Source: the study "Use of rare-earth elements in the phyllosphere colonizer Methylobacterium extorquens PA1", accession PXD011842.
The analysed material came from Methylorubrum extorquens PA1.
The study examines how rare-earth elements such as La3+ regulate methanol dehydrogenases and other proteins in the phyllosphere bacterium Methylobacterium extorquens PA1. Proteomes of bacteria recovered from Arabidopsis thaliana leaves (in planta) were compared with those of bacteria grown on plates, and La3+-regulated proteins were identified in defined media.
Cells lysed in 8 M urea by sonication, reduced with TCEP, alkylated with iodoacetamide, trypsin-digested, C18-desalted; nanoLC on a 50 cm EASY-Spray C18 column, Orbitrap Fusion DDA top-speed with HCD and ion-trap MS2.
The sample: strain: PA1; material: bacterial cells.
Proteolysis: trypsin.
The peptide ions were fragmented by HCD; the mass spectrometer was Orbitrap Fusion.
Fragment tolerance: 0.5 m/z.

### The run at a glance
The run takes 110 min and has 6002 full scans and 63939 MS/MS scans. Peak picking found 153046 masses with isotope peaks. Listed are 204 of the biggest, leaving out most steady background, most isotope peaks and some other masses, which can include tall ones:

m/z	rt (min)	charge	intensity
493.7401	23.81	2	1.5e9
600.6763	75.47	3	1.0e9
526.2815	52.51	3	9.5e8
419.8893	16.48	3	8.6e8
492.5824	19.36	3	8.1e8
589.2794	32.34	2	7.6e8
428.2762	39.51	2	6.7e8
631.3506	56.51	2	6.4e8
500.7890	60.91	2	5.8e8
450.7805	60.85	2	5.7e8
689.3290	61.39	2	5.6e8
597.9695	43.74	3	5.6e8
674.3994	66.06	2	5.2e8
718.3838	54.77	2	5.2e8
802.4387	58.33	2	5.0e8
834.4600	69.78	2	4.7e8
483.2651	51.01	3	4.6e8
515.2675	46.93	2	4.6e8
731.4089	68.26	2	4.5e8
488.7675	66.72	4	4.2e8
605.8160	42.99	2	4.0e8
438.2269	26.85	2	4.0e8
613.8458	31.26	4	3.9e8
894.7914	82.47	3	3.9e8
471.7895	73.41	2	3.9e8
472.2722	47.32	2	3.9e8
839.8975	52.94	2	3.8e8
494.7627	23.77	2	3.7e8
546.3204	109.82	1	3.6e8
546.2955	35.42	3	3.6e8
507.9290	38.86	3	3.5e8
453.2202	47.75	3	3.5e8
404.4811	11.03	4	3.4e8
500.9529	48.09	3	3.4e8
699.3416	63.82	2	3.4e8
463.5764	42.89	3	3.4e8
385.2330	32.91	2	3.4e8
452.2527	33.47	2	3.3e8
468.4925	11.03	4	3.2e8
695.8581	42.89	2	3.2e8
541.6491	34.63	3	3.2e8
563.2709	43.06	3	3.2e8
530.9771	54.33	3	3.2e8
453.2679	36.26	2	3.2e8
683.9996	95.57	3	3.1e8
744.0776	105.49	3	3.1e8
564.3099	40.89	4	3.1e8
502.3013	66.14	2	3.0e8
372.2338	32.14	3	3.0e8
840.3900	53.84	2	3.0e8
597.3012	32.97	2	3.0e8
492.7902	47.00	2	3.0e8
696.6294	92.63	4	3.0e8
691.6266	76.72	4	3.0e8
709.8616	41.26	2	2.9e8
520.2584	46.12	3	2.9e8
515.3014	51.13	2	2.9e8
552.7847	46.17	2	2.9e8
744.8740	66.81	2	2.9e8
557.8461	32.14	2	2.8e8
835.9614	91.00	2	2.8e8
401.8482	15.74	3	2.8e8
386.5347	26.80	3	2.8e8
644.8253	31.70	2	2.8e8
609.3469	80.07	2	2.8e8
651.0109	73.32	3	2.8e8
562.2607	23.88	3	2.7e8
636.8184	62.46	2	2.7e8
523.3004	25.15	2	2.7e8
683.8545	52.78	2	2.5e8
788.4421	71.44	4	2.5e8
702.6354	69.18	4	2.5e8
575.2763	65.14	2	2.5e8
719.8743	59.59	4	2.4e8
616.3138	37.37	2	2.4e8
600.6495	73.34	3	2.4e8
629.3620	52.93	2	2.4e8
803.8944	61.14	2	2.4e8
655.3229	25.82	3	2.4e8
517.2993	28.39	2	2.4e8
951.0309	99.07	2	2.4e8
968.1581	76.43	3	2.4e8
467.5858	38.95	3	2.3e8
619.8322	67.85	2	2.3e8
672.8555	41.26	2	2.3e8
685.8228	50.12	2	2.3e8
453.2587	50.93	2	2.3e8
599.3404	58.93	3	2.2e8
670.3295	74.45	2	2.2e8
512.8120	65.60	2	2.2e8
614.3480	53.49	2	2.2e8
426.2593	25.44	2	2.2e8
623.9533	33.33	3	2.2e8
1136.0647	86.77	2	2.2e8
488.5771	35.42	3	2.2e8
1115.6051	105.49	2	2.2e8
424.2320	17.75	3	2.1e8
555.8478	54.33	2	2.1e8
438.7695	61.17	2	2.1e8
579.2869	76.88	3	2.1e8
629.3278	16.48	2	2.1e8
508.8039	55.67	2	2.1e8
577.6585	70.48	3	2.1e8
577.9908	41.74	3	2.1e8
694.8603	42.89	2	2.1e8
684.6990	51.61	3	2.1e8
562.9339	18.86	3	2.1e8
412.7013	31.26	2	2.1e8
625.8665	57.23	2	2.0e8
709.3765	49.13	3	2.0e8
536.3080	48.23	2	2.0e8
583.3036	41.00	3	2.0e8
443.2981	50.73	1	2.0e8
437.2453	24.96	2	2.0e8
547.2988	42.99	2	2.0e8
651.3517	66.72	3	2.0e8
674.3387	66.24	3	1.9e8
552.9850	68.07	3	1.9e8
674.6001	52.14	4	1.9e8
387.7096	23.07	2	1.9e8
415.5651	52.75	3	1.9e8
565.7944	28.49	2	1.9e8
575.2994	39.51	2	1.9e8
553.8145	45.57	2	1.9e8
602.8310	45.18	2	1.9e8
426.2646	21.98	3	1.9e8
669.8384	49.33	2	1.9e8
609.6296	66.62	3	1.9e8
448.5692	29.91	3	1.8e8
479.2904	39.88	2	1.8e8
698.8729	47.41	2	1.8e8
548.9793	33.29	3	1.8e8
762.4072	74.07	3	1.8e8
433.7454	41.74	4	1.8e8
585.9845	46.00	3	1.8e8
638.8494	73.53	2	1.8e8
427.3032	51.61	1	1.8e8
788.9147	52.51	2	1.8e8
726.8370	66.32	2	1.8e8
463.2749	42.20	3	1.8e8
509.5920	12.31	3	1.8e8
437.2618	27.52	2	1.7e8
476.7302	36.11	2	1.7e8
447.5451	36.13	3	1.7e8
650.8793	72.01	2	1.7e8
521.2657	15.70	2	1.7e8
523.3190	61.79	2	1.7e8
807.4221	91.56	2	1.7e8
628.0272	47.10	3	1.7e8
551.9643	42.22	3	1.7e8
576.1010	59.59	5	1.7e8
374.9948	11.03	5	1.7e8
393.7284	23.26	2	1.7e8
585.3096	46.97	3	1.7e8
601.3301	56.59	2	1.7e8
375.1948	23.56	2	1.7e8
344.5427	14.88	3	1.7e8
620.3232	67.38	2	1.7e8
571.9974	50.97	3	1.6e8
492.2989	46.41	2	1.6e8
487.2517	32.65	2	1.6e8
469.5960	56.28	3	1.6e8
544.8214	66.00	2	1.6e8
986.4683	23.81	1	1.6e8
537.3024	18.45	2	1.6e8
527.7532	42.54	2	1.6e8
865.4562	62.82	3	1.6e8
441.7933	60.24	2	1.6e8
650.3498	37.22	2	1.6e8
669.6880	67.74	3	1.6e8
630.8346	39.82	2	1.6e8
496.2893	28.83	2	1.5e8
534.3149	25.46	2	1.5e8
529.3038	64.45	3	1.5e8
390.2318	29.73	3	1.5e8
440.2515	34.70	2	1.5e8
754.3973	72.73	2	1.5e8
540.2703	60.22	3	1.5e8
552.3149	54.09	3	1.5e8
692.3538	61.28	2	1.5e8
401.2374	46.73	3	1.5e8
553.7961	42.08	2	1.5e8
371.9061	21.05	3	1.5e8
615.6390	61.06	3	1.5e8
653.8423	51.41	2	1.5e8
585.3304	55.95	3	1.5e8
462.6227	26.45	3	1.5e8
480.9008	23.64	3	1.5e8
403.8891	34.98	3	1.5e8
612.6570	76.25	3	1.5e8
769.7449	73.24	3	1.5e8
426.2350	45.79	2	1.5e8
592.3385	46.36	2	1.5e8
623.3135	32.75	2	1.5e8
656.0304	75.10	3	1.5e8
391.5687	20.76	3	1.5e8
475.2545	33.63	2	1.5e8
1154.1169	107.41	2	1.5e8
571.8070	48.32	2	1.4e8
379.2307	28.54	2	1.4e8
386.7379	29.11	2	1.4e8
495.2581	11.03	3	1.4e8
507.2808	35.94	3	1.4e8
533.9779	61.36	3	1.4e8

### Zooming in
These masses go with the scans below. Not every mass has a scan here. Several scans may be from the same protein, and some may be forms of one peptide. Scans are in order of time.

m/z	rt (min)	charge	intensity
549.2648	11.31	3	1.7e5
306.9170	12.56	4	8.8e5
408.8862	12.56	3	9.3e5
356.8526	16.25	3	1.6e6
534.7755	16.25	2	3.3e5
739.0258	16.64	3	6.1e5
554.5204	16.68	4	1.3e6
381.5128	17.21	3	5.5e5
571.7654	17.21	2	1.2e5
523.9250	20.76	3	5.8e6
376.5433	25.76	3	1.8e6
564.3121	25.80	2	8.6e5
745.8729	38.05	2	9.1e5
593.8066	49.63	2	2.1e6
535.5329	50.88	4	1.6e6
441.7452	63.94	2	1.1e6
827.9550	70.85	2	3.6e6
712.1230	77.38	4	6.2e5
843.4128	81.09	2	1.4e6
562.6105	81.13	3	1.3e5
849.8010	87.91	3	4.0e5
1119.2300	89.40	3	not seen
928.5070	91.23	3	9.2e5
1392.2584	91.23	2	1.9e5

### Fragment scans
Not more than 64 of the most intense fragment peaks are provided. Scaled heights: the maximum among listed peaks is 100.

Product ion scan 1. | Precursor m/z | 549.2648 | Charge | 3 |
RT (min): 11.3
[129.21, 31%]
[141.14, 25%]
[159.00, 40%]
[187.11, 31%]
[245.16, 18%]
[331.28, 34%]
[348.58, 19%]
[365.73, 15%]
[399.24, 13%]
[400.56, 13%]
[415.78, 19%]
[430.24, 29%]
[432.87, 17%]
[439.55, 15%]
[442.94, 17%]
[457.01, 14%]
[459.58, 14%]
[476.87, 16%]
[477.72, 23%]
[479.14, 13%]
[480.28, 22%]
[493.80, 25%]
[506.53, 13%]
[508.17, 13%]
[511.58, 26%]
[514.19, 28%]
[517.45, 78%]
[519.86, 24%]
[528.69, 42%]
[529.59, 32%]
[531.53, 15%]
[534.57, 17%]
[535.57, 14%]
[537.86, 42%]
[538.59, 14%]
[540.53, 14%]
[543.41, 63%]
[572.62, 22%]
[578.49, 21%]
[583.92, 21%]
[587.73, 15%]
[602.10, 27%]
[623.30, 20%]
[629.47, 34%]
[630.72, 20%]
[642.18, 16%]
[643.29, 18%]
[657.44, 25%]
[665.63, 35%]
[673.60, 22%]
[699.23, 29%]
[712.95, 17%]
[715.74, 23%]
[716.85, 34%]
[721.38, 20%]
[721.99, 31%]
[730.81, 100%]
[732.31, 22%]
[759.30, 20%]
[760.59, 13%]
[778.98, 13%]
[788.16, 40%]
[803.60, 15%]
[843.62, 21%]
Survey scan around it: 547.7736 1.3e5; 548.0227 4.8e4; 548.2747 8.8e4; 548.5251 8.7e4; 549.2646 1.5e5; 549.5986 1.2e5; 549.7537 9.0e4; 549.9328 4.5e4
What each peak is: 129.21 (y1-H2O), 187.11 (b2), 331.28 (y3), 430.24 (y4), 537.86 (b10++), 543.41 (precursor-H2O+++), 572.62 (y6), 602.10 (y12++), 629.47 (y7), 730.81 (y14++), 788.16 (y15++), 803.60 (y9), 843.62 (b7)
Best candidate: ADEQRDQSSGAAVSPK (secure)
From: Uncharacterized protein (KEC54_22050, A0A1P8QPY1, Methylorubrum extorquens)

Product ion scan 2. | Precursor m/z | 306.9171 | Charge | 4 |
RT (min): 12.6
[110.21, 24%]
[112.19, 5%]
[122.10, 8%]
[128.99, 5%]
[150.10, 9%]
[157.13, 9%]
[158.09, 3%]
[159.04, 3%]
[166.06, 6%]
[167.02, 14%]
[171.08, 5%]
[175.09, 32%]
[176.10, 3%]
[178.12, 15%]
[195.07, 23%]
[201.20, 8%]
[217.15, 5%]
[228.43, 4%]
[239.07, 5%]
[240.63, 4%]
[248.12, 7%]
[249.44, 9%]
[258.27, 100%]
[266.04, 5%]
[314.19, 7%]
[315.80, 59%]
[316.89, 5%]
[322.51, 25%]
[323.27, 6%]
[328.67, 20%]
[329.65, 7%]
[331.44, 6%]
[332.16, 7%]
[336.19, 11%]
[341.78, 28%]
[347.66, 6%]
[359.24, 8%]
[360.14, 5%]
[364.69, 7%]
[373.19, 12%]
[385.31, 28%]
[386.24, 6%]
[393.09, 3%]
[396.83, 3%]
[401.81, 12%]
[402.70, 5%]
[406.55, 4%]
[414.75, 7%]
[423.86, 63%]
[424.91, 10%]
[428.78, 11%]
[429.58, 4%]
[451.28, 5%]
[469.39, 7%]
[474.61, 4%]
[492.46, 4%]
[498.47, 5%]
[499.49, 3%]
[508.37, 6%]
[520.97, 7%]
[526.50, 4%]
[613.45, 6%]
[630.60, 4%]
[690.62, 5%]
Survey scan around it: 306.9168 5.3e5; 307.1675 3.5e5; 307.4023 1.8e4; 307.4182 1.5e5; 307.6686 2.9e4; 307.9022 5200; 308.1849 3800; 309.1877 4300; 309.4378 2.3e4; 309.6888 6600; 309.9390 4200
What each peak is: 110.21 (imm(H)), 157.13 (a2 or y1-H2O), 175.09 (y1), 249.44 (y6+++), 258.27 (y4++), 315.80 (y5++), 328.67 (y8+++), 373.19 (y6++), 385.31 (y3-NH3), 386.24 (y3-NH3 iso1), 423.86 (y7++)
Best candidate: LAGHTDDLARR (secure)
From: Hsp70 family protein (KEC54_01130, A0AAX3WI03, Methylorubrum extorquens)

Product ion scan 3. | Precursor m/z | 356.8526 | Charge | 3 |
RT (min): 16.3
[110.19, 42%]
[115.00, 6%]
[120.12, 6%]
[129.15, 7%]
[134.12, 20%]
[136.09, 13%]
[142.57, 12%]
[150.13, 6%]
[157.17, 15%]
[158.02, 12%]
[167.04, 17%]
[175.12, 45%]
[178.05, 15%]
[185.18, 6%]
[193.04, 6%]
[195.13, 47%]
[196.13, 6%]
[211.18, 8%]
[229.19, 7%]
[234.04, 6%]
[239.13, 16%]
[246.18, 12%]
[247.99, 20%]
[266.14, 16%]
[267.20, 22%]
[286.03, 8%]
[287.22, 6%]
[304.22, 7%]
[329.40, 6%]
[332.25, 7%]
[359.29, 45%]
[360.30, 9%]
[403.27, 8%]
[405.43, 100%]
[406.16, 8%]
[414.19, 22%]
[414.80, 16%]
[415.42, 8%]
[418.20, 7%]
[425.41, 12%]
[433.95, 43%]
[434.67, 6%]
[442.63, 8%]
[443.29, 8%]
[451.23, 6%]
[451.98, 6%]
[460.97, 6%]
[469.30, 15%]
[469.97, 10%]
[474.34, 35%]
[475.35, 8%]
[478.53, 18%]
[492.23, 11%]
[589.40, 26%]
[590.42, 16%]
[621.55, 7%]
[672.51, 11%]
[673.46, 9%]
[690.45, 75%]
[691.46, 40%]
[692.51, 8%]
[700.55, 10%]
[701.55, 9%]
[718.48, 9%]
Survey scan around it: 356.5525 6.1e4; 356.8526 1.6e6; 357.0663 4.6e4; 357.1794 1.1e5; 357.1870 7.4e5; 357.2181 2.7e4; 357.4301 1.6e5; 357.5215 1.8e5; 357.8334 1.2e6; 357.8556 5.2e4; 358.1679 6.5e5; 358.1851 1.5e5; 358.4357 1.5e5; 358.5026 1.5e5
What each peak is: 110.19 (imm(H)), 157.17 (a2 or y1-H2O), 175.12 (y1), 185.18 (b2), 229.19 (y2-NH3), 246.18 (y2), 359.29 (y3), 360.30 (y3 iso1), 403.27 (b8-H2O++), 405.43 (y7-H2O++), 414.19 (y7++), 433.95 (y8-H2O++), 474.34 (y4), 475.35 (y4 iso1), 478.53 (y9++), 589.40 (y5), 690.45 (y6), 691.46 (y6 iso1)
Best candidate: LAGHTDDLAR (secure)
From: Hsp70 family protein (KEC54_01130, A0AAX3WI03, Methylorubrum extorquens)

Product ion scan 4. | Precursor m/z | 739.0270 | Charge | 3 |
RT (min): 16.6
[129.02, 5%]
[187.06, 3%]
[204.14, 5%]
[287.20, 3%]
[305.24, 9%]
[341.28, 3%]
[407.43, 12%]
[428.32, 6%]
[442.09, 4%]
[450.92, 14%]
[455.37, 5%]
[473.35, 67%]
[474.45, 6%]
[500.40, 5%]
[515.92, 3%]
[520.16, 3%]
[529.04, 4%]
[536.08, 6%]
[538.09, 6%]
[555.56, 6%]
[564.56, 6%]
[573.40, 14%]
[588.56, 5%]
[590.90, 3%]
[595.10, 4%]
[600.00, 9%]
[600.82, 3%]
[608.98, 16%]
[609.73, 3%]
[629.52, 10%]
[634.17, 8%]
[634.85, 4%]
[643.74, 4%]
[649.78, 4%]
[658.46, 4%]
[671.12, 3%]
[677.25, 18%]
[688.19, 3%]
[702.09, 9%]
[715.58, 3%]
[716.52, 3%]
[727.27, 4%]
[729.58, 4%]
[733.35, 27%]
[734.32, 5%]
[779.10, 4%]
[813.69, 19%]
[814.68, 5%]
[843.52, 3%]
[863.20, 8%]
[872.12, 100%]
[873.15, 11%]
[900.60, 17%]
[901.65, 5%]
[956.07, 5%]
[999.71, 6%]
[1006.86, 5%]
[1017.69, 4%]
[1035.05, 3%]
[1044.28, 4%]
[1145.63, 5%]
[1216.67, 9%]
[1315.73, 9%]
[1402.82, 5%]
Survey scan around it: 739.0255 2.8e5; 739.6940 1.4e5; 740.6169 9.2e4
Compared with scan 1, the neutral mass is about 569.29 Da heavier. Shared peaks include scan 1's b7. Moved by the same mass: scan 1's y3 to 900.60 (y9 here), y4 to 999.71 (y10 here).
What each peak is: 204.14 (y2), 287.20 (y3-H2O), 305.24 (y3), 407.43 (y8++), 450.92 (y9++), 455.37 (y5-H2O), 473.35 (y5), 474.45 (y5 iso1), 536.08 (y11++), 573.40 (b11++), 588.56 (y6), 600.00 (y13++ or b12-H2O++), 608.98 (b12++), 658.46 (b13++), 677.25 (y20+++), 702.09 (b14++), 716.52 (y7), 733.35 (precursor-H2O+++), 813.69 (y8), 843.52 (b7), 863.20 (b17-H2O++), 872.12 (b17++), 900.60 (y9), 901.65 (y9 iso1), 956.07 (b19++), 999.71 (y10), 1017.69 (b9), 1035.05 (b21++), 1145.63 (b11), 1216.67 (b12), 1315.73 (b13), 1402.82 (b14)
Best candidate: ADEQRDQSSGAAVSPKDPATGK (secure)
From: Uncharacterized protein (KEC54_22050, A0A1P8QPY1, Methylorubrum extorquens)

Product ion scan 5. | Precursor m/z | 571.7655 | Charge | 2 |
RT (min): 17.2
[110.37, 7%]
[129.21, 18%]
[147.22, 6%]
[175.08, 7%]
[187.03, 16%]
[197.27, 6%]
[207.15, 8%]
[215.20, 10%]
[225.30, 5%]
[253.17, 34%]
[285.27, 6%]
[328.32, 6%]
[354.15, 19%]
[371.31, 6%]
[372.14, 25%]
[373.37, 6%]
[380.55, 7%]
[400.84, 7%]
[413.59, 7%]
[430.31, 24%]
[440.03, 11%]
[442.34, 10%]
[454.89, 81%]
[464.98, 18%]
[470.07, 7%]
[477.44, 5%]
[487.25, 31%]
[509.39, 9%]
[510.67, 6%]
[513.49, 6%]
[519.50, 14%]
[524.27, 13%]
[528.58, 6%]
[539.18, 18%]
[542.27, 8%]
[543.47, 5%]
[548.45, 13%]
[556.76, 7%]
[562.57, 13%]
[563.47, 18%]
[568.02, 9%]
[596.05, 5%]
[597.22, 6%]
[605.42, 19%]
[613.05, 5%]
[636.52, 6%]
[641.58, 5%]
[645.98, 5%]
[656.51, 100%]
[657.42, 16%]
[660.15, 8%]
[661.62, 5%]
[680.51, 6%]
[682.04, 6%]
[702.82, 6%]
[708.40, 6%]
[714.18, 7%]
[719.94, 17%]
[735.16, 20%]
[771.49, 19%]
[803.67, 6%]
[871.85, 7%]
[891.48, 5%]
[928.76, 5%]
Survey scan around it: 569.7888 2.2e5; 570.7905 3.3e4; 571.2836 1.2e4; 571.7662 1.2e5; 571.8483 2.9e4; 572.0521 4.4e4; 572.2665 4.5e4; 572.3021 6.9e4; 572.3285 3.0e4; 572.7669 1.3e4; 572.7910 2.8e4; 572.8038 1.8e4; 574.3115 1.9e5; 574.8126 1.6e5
What each peak is: 175.08 (y1), 207.15 (a2), 354.15 (b3-H2O), 372.14 (b3), 430.31 (y4), 454.89 (y8++), 487.25 (b4), 519.50 (y9-H2O++), 542.27 (y5-NH3), 562.57 (precursor-H2O++), 656.51 (y6), 657.42 (y6 iso1), 771.49 (y7), 891.48 (y8-NH3)
Best candidate: SFHDPEPSAR (secure)
From: Class II glutamine amidotransferase (KEC54_25645, A0AAX3WEA4, Methylorubrum extorquens)

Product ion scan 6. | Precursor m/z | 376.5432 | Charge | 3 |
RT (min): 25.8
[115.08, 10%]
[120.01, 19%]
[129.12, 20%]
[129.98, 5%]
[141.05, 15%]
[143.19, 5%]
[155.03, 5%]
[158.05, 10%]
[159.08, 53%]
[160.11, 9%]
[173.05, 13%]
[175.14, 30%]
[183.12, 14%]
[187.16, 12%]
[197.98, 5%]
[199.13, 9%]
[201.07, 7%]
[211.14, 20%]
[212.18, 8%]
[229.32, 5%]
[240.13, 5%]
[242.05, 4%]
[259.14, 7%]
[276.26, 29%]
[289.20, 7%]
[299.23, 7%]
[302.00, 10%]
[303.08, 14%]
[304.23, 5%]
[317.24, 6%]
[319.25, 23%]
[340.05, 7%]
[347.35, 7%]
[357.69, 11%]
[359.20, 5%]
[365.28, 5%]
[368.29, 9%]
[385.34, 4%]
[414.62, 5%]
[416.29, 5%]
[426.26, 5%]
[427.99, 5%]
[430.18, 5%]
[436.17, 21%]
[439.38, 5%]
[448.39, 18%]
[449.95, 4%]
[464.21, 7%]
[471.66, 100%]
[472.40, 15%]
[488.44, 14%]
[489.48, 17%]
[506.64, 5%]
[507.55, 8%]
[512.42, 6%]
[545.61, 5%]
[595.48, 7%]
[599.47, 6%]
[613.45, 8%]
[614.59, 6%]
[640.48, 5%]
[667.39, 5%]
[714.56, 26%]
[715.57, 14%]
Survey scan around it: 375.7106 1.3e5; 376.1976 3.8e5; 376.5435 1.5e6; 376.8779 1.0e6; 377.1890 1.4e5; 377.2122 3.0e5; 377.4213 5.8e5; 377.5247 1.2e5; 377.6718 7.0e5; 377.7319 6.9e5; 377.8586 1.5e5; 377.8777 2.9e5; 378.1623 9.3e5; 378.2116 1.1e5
What each peak is: 159.08 (a2), 175.14 (y1), 187.16 (b2), 240.13 (b3-H2O), 276.26 (y2), 357.69 (y6++), 368.29 (b7-H2O++), 436.17 (y7++), 471.66 (y8++), 488.44 (y4), 599.47 (y5-H2O), 640.48 (b6), 714.56 (y6), 715.57 (y6 iso1)
Best candidate: DAARPELVTR (secure)
From: Hsp70 family protein (KEC54_01130, A0AAX3WI03, Methylorubrum extorquens)

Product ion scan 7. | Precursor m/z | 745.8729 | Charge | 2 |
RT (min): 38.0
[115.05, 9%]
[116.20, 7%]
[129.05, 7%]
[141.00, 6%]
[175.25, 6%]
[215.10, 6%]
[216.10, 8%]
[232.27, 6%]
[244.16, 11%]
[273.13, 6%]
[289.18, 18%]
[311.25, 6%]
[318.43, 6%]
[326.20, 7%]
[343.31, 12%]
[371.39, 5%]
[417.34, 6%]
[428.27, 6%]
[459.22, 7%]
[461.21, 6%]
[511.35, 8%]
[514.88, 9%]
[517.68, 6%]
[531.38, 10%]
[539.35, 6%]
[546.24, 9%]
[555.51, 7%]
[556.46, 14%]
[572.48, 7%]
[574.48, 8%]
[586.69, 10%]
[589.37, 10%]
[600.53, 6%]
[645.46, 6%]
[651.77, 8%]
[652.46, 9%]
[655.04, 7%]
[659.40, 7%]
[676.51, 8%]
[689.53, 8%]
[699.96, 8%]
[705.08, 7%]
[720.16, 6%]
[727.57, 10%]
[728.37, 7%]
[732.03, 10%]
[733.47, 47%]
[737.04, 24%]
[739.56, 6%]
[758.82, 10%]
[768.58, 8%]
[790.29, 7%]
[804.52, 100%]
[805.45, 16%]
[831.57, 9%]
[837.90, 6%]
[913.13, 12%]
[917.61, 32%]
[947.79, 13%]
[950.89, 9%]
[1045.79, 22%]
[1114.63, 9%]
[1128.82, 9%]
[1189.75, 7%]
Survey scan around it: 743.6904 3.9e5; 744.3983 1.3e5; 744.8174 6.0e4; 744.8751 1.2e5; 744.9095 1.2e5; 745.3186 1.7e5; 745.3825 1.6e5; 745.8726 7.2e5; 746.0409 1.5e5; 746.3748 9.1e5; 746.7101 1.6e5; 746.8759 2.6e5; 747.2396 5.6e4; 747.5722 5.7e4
What each peak is: 175.25 (y1), 289.18 (y2), 371.39 (y3-NH3), 428.27 (b5-H2O), 556.46 (b6-H2O), 572.48 (y5-NH3), 574.48 (b6), 589.37 (y5), 676.51 (y6), 689.53 (y14++), 733.47 (y7), 737.04 (precursor-H2O++), 804.52 (y8), 805.45 (y8 iso1), 917.61 (y9), 1045.79 (y10), 1114.63 (y11-H2O), 1189.75 (y12)
Best candidate: IGMGSQIAGSSNVNR (secure)
From: UDP-3-O-acylglucosamine N-acyltransferase (lpxD, A9W4H0, Methylorubrum extorquens)

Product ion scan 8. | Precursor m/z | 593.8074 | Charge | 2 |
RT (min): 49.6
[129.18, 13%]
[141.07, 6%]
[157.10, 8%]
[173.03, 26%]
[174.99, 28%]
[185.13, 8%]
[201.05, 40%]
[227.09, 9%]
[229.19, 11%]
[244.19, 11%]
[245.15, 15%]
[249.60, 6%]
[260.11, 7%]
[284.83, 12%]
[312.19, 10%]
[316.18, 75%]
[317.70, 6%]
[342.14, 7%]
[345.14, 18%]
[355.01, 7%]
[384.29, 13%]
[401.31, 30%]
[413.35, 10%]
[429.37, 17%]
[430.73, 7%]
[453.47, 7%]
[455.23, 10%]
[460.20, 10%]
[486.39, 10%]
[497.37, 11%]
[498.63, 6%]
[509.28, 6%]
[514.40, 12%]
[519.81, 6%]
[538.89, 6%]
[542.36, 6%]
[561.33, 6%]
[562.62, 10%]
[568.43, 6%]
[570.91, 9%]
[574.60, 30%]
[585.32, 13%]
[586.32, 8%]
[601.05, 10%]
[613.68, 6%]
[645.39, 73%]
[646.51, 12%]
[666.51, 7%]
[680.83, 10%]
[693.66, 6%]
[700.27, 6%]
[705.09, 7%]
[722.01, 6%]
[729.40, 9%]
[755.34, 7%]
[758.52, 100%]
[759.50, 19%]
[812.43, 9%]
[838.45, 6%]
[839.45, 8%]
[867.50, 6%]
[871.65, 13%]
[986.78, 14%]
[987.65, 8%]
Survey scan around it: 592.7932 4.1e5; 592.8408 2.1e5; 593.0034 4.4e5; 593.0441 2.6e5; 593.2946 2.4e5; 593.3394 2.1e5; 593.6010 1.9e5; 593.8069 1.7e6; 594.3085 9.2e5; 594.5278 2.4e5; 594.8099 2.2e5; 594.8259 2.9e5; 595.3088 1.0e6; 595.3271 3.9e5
What each peak is: 157.10 (y1-H2O), 173.03 (a2), 174.99 (y1), 201.05 (b2), 316.18 (b3), 345.14 (y3), 401.31 (a4), 429.37 (b4), 460.20 (y4), 542.36 (b5), 574.60 (y5), 645.39 (y6), 646.51 (y6 iso1), 758.52 (y7), 759.50 (y7 iso1), 871.65 (y8), 986.78 (y9), 987.65 (y9 iso1)
Best candidate: AEDILANDGIR (secure)
From: Hsp70 family protein (KEC54_01130, A0AAX3WI03, Methylorubrum extorquens)

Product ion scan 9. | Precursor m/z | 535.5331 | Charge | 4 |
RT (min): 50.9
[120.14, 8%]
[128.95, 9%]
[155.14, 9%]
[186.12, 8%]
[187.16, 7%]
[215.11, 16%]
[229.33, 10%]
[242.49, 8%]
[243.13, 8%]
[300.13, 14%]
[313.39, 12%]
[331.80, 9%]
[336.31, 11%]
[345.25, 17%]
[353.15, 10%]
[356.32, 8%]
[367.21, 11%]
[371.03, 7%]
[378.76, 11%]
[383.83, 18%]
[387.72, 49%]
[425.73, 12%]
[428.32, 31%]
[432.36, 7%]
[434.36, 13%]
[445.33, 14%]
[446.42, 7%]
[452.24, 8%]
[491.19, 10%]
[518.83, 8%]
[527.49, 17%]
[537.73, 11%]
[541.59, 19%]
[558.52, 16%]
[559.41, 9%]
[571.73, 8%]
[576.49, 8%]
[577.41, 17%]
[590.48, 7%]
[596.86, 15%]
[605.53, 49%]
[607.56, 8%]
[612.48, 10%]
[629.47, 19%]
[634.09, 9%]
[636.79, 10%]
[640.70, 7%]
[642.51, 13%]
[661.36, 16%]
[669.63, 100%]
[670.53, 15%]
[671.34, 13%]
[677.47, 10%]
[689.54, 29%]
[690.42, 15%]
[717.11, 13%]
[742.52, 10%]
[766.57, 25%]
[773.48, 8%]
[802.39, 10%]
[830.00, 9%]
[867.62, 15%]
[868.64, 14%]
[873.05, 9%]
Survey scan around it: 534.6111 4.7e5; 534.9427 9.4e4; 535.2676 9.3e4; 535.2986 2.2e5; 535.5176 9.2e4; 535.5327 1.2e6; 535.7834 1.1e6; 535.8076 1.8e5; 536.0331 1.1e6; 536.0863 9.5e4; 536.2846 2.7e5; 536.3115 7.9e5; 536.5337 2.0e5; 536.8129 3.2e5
What each peak is: 345.25 (b6++), 383.83 (y7++), 434.36 (y8++), 445.33 (y4), 541.59 (y10++), 558.52 (y5), 605.53 (y12++), 612.48 (y6-NH3), 629.47 (y6), 669.63 (y14++), 766.57 (y7), 867.62 (y8)
Best candidate: IGRDC(+57.02)SIGAGATLTHALVGNR (secure)
From: UDP-3-O-acylglucosamine N-acyltransferase (lpxD, A9W4H0, Methylorubrum extorquens)

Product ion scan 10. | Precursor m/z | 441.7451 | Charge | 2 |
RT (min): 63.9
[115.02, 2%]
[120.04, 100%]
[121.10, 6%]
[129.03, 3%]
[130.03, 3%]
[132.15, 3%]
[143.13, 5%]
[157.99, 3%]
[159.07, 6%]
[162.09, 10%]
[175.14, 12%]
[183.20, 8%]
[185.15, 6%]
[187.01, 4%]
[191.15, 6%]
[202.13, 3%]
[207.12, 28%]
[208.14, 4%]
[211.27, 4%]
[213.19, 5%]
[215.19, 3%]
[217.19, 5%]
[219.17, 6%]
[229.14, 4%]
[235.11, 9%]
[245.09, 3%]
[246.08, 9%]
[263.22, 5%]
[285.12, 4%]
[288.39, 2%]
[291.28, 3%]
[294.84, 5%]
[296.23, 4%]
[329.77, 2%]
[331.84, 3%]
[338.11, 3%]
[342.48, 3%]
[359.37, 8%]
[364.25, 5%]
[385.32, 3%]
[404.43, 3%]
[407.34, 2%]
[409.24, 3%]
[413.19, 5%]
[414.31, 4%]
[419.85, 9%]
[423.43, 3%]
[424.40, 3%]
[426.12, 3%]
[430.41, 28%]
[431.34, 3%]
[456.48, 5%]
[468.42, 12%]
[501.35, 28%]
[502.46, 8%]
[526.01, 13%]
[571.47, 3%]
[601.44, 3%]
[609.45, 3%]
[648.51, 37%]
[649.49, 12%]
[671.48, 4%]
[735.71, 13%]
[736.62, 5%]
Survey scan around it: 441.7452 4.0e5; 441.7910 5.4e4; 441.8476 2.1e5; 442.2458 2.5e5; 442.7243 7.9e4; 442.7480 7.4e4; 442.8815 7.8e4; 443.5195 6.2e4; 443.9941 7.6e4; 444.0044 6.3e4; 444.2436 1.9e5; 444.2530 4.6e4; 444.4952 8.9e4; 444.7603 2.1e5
What each peak is: 175.14 (y1), 207.12 (a2), 217.19 (b2-H2O), 235.11 (b2), 246.08 (y2), 359.37 (y3), 364.25 (b3-H2O), 430.41 (y4), 431.34 (y4 iso1), 501.35 (y5), 502.46 (y5 iso1), 648.51 (y6), 649.49 (y6 iso1), 735.71 (y7), 736.62 (y7 iso1)
Best candidate: FSFAALAR (secure)
From: Class II glutamine amidotransferase (KEC54_25645, A0AAX3WEA4, Methylorubrum extorquens)

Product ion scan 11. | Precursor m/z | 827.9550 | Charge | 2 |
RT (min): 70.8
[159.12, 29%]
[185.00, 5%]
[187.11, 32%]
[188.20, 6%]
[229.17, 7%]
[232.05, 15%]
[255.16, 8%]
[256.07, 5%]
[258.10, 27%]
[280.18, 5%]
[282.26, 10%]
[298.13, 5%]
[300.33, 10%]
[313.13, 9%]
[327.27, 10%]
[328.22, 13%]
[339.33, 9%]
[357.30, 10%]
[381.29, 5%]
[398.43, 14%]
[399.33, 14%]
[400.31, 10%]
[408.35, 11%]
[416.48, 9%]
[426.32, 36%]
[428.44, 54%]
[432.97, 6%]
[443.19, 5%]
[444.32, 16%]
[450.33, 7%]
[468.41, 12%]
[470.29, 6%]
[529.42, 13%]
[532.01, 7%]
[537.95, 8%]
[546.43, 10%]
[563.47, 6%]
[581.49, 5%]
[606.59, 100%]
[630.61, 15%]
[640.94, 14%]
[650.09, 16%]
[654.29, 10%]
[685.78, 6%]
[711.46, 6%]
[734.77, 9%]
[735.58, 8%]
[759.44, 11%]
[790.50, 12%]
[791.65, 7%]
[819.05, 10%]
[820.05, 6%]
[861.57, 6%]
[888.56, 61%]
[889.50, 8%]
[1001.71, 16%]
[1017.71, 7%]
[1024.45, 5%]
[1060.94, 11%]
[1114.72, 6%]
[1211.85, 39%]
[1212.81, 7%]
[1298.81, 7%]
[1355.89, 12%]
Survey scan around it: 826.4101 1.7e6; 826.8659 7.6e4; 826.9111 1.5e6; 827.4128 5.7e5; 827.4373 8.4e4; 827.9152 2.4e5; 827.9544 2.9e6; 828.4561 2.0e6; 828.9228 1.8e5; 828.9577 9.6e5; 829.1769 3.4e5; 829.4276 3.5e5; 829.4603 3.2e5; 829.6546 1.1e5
What each peak is: 159.12 (a2), 187.11 (b2), 232.05 (y2), 282.26 (b3-H2O), 300.33 (b3), 339.33 (b4-H2O), 357.30 (b4), 416.48 (a5), 426.32 (b5-H2O), 428.44 (y4), 444.32 (b5), 529.42 (y5), 606.59 (y11++), 630.61 (y6), 650.09 (y12++), 654.29 (b7), 759.44 (y7), 819.05 (precursor-H2O++), 888.56 (y8), 889.50 (y8 iso1), 1001.71 (y9), 1114.72 (y10), 1211.85 (y11), 1212.81 (y11 iso1), 1298.81 (y12), 1355.89 (y13)
Best candidate: SVLGSPLIEETTPVGR (secure)
From: Hsp70 family protein (KEC54_01130, A0AAX3WI03, Methylorubrum extorquens)

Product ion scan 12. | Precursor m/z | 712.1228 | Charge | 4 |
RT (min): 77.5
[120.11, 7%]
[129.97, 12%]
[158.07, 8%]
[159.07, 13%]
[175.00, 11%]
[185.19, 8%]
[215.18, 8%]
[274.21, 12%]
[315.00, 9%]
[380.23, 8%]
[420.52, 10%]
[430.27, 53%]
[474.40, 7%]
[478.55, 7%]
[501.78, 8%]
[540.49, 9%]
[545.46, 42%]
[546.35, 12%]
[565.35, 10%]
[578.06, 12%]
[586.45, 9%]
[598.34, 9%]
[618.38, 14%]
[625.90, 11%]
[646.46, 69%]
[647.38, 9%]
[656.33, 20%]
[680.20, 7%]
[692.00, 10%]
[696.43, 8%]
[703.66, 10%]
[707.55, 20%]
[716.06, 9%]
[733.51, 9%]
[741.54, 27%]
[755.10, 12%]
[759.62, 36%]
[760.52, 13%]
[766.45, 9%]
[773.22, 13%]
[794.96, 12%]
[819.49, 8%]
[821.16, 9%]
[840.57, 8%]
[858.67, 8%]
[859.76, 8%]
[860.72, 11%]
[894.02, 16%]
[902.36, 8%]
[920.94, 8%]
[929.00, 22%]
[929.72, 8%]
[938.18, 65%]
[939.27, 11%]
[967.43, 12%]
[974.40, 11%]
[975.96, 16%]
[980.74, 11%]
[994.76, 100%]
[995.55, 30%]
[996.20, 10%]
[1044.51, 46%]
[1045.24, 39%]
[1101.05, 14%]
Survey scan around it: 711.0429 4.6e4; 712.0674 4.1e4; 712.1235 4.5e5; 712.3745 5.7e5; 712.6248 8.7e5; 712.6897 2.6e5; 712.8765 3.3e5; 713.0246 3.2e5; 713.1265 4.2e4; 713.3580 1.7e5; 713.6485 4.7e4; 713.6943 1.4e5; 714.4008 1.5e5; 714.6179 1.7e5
What each peak is: 158.07 (y1-NH3), 159.07 (imm(W)), 175.00 (y1), 185.19 (b2), 274.21 (y2), 380.23 (y7++), 430.27 (y4), 545.46 (y5), 546.35 (y5 iso1), 625.90 (b16+++), 646.46 (y6), 647.38 (y6 iso1), 741.54 (y7-H2O), 759.62 (y7), 760.52 (y7 iso1), 821.16 (b14-H2O++), 840.57 (y8-H2O), 858.67 (y8), 938.18 (b16++), 994.76 (b17++), 1044.51 (b18++), 1101.05 (b19++)
Best candidate: ALTRDETWTELERGDTLVLTDGVVR (probable)
From: Class II glutamine amidotransferase (KEC54_25645, A0AAX3WEA4, Methylorubrum extorquens)

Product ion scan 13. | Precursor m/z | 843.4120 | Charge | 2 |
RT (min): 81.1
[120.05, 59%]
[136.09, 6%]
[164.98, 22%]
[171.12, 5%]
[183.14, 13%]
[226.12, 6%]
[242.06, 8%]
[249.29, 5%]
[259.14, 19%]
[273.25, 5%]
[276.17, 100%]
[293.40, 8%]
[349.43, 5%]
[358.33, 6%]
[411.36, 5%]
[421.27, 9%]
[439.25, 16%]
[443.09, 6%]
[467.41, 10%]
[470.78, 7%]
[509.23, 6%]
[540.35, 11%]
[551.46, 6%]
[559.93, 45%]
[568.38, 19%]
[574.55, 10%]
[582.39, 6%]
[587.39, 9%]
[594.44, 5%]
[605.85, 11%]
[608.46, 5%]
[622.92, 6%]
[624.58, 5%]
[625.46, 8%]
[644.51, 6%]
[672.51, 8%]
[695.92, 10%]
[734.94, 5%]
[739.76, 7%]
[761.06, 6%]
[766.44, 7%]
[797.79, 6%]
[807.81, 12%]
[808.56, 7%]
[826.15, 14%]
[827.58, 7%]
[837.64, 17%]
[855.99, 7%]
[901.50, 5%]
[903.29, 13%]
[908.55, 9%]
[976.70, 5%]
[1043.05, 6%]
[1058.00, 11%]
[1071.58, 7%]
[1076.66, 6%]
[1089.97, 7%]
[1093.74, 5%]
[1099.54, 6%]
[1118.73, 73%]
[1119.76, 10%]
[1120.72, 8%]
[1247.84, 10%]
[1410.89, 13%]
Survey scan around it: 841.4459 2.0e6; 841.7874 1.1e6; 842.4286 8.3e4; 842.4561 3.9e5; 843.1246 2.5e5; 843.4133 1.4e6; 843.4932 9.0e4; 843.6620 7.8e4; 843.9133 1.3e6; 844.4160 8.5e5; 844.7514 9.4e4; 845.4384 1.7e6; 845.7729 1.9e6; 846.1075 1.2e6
What each peak is: 136.09 (imm(Y)), 259.14 (b2-NH3), 276.17 (b2), 411.36 (a3), 421.27 (b3-H2O), 439.25 (b3), 467.41 (y3), 540.35 (a4), 559.93 (y10++), 568.38 (b4), 582.39 (y4), 624.58 (y11++), 766.44 (y6), 837.64 (y7), 908.55 (y8), 1076.66 (a10), 1118.73 (y10), 1119.76 (y10 iso1), 1247.84 (y11), 1410.89 (y12)
Best candidate: FQYEPIAAALDYER (secure)
From: Hsp70 family protein (KEC54_01130, A0AAX3WI03, Methylorubrum extorquens)

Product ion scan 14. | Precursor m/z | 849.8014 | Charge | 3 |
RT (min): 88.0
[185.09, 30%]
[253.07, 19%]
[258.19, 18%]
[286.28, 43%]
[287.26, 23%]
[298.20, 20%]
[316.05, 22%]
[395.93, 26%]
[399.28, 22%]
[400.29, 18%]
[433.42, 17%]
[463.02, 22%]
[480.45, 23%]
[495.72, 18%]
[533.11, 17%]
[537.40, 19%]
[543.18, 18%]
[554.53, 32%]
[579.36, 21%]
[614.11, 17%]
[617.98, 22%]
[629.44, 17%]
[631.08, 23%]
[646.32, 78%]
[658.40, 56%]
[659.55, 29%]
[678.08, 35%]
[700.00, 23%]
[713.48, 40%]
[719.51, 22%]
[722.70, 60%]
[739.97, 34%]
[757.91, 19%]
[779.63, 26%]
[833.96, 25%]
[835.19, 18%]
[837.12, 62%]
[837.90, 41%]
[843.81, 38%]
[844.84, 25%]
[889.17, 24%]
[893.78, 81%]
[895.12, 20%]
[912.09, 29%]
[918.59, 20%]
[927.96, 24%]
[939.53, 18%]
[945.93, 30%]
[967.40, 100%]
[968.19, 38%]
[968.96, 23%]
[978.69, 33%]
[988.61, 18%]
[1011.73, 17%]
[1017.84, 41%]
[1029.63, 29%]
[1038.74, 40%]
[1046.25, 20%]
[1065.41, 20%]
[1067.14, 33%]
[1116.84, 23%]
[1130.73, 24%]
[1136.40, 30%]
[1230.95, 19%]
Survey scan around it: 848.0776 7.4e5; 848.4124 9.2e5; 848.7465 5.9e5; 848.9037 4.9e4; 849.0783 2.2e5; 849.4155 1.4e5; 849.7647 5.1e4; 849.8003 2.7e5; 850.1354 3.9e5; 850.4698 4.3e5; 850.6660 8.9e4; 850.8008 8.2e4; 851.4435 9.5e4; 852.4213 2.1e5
What each peak is: 298.20 (b3-H2O), 316.05 (b3), 433.42 (y8++), 543.18 (y5), 554.53 (y15+++), 631.08 (y17+++ or b18+++), 658.40 (b7), 659.55 (b7 iso1), 843.81 (precursor-H2O+++), 895.12 (y16++), 945.93 (b18++ or y17++), 978.69 (y9), 1038.74 (y19++), 1067.14 (y20++), 1116.84 (y21++)
Best candidate: DTVVGEGTKIDNLVQIAHNVVIGR (probable)
From: UDP-3-O-acylglucosamine N-acyltransferase (lpxD, A9W4H0, Methylorubrum extorquens)

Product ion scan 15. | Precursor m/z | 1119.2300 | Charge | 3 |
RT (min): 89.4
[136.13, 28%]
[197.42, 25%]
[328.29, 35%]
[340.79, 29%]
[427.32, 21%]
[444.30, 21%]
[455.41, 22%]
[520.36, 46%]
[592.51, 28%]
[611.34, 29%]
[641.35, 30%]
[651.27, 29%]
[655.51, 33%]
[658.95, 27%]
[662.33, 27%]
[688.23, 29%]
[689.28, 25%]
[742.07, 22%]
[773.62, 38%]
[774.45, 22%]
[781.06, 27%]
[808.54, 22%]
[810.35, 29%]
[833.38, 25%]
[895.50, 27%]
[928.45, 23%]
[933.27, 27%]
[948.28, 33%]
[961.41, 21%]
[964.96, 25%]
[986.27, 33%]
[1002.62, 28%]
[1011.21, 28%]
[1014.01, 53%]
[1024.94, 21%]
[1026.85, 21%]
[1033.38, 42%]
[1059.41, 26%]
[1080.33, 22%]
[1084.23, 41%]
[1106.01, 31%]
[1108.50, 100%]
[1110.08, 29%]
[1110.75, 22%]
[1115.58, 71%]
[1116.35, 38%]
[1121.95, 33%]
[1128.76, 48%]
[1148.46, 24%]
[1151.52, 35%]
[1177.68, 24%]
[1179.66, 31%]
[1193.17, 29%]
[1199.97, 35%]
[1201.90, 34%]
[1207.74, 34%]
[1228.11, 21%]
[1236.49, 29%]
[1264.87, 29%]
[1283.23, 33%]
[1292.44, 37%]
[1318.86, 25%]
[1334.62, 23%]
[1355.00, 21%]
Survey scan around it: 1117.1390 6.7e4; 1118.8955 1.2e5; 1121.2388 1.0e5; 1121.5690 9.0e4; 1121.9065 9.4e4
What each peak is: -
Best candidate: none found

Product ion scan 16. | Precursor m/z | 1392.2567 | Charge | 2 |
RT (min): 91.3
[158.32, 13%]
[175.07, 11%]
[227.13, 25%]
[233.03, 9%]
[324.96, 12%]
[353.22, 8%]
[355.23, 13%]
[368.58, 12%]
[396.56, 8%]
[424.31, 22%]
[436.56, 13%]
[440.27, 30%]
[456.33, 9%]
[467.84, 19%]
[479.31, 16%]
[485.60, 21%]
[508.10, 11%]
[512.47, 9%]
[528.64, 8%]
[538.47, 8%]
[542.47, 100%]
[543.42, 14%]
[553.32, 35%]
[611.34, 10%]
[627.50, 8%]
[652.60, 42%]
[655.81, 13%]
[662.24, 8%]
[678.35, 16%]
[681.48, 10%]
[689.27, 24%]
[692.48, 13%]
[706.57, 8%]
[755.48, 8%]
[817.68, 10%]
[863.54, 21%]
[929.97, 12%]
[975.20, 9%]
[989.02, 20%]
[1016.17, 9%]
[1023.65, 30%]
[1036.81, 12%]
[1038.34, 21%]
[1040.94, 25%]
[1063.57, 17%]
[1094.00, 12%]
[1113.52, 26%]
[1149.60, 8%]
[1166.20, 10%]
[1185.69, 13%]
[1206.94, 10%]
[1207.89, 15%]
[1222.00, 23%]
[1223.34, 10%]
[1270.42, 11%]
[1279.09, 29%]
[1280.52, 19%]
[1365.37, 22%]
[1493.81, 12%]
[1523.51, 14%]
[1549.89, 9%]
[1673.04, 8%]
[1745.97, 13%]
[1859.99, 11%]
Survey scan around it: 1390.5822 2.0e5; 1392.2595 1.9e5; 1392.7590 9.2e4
What each peak is: 175.07 (y1), 355.23 (a4), 485.60 (y4), 542.47 (y5), 543.42 (y5 iso1), 553.32 (b6), 652.60 (b7), 681.48 (a8), 863.54 (b10), 1036.81 (y10), 1038.34 (y22++), 1063.57 (b12), 1206.94 (y12), 1549.89 (a18), 1673.04 (b19-H2O)
Best candidate: IDPGAVVGPGAEIGSGTVLGPNAVIGPNVR (probable)
From: UDP-3-O-acylglucosamine N-acyltransferase (lpxD, A9W4H0, Methylorubrum extorquens)

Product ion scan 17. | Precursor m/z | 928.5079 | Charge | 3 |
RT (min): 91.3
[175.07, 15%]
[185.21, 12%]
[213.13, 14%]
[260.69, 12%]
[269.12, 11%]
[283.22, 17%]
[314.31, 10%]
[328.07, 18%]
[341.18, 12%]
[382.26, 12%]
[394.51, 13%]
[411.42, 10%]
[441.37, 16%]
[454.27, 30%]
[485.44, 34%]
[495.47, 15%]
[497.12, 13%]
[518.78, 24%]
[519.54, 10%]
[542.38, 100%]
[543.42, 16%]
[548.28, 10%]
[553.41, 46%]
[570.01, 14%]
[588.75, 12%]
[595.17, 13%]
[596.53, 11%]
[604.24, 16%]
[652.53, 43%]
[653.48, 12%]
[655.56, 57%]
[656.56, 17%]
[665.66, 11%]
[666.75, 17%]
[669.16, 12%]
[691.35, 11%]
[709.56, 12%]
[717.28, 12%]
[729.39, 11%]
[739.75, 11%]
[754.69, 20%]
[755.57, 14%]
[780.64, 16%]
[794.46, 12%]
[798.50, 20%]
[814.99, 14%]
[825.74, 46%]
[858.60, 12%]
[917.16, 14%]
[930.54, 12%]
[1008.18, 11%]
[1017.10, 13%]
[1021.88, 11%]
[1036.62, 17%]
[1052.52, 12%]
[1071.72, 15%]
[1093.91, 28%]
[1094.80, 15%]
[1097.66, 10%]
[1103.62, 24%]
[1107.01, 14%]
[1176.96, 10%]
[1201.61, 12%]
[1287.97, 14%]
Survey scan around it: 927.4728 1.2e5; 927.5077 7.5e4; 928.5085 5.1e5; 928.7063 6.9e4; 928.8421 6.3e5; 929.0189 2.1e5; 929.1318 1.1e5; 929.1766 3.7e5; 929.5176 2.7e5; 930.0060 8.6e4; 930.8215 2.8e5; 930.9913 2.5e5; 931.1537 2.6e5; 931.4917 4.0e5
The same neutral mass as scan 16, at another charge and at about the same time. Recurring here: scan 16's b6, b7, y1, y4, y5 and y10.
What each peak is: 175.07 (y1), 454.27 (b5), 485.44 (y4), 542.38 (y5), 543.42 (y5 iso1), 553.41 (b6), 604.24 (y12++), 652.53 (b7), 653.48 (b7 iso1), 655.56 (y6), 656.56 (y6 iso1), 709.56 (b8), 754.69 (y7), 780.64 (b18-H2O++), 825.74 (y8), 1036.62 (y10), 1093.91 (y11), 1094.80 (y11 iso1), 1176.96 (b13), 1201.61 (y26++), 1287.97 (y13-H2O)
Best candidate: IDPGAVVGPGAEIGSGTVLGPNAVIGPNVR (secure)
From: UDP-3-O-acylglucosamine N-acyltransferase (lpxD, A9W4H0, Methylorubrum extorquens)

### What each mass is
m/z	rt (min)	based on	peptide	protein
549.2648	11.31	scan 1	ADEQRDQSSGAAVSPK	Uncharacterized protein (A0A1P8QPY1)
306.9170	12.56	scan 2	LAGHTDDLARR	Hsp70 family protein (A0AAX3WI03)
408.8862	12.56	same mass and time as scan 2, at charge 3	LAGHTDDLARR	Hsp70 family protein (A0AAX3WI03)
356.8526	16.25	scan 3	LAGHTDDLAR	Hsp70 family protein (A0AAX3WI03)
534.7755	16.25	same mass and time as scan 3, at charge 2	LAGHTDDLAR	Hsp70 family protein (A0AAX3WI03)
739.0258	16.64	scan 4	ADEQRDQSSGAAVSPKDPATGK	Uncharacterized protein (A0A1P8QPY1)
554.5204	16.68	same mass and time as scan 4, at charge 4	ADEQRDQSSGAAVSPKDPATGK	Uncharacterized protein (A0A1P8QPY1)
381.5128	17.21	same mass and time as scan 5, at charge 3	SFHDPEPSAR	Class II glutamine amidotransferase (A0AAX3WEA4)
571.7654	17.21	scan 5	SFHDPEPSAR	Class II glutamine amidotransferase (A0AAX3WEA4)
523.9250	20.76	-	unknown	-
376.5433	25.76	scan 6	DAARPELVTR	Hsp70 family protein (A0AAX3WI03)
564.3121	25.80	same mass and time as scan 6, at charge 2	DAARPELVTR	Hsp70 family protein (A0AAX3WI03)
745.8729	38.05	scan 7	IGMGSQIAGSSNVNR	lpxD
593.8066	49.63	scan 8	AEDILANDGIR	Hsp70 family protein (A0AAX3WI03)
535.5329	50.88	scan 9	IGRDC(+57.02)SIGAGATLTHALVGNR	lpxD
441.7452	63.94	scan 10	FSFAALAR	Class II glutamine amidotransferase (A0AAX3WEA4)
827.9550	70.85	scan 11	SVLGSPLIEETTPVGR	Hsp70 family protein (A0AAX3WI03)
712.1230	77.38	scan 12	ALTRDETWTELERGDTLVLTDGVVR	Class II glutamine amidotransferase (A0AAX3WEA4)
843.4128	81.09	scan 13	FQYEPIAAALDYER	Hsp70 family protein (A0AAX3WI03)
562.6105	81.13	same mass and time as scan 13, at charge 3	FQYEPIAAALDYER	Hsp70 family protein (A0AAX3WI03)
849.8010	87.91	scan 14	DTVVGEGTKIDNLVQIAHNVVIGR	lpxD
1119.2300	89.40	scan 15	unknown	-
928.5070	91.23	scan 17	IDPGAVVGPGAEIGSGTVLGPNAVIGPNVR	lpxD
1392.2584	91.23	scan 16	IDPGAVVGPGAEIGSGTVLGPNAVIGPNVR	lpxD

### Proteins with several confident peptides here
- Scans 1 and 4: 2 peptides of Uncharacterized protein (KEC54_22050, A0A1P8QPY1, Methylorubrum extorquens). These scans cover residues 2-23 of its 61 residues.
- Scans 2, 3, 6, 8, 11 and 13: 6 peptides of Hsp70 family protein (KEC54_01130, A0AAX3WI03, Methylorubrum extorquens). These scans cover residues 71-86, 154-167, 203-213, 277-286 and 336-346 of its 415 residues.
- Scans 5, 10 and 12: 3 peptides of Class II glutamine amidotransferase (KEC54_25645, A0AAX3WEA4, Methylorubrum extorquens). These scans cover residues 17-24, 48-57 and 229-253 of its 273 residues.
- Scans 7, 9, 14, 16 and 17: 4 peptides of UDP-3-O-acylglucosamine N-acyltransferase (lpxD, A9W4H0, Methylorubrum extorquens). These scans cover residues 137-187, 240-263 and 297-311 of its 351 residues.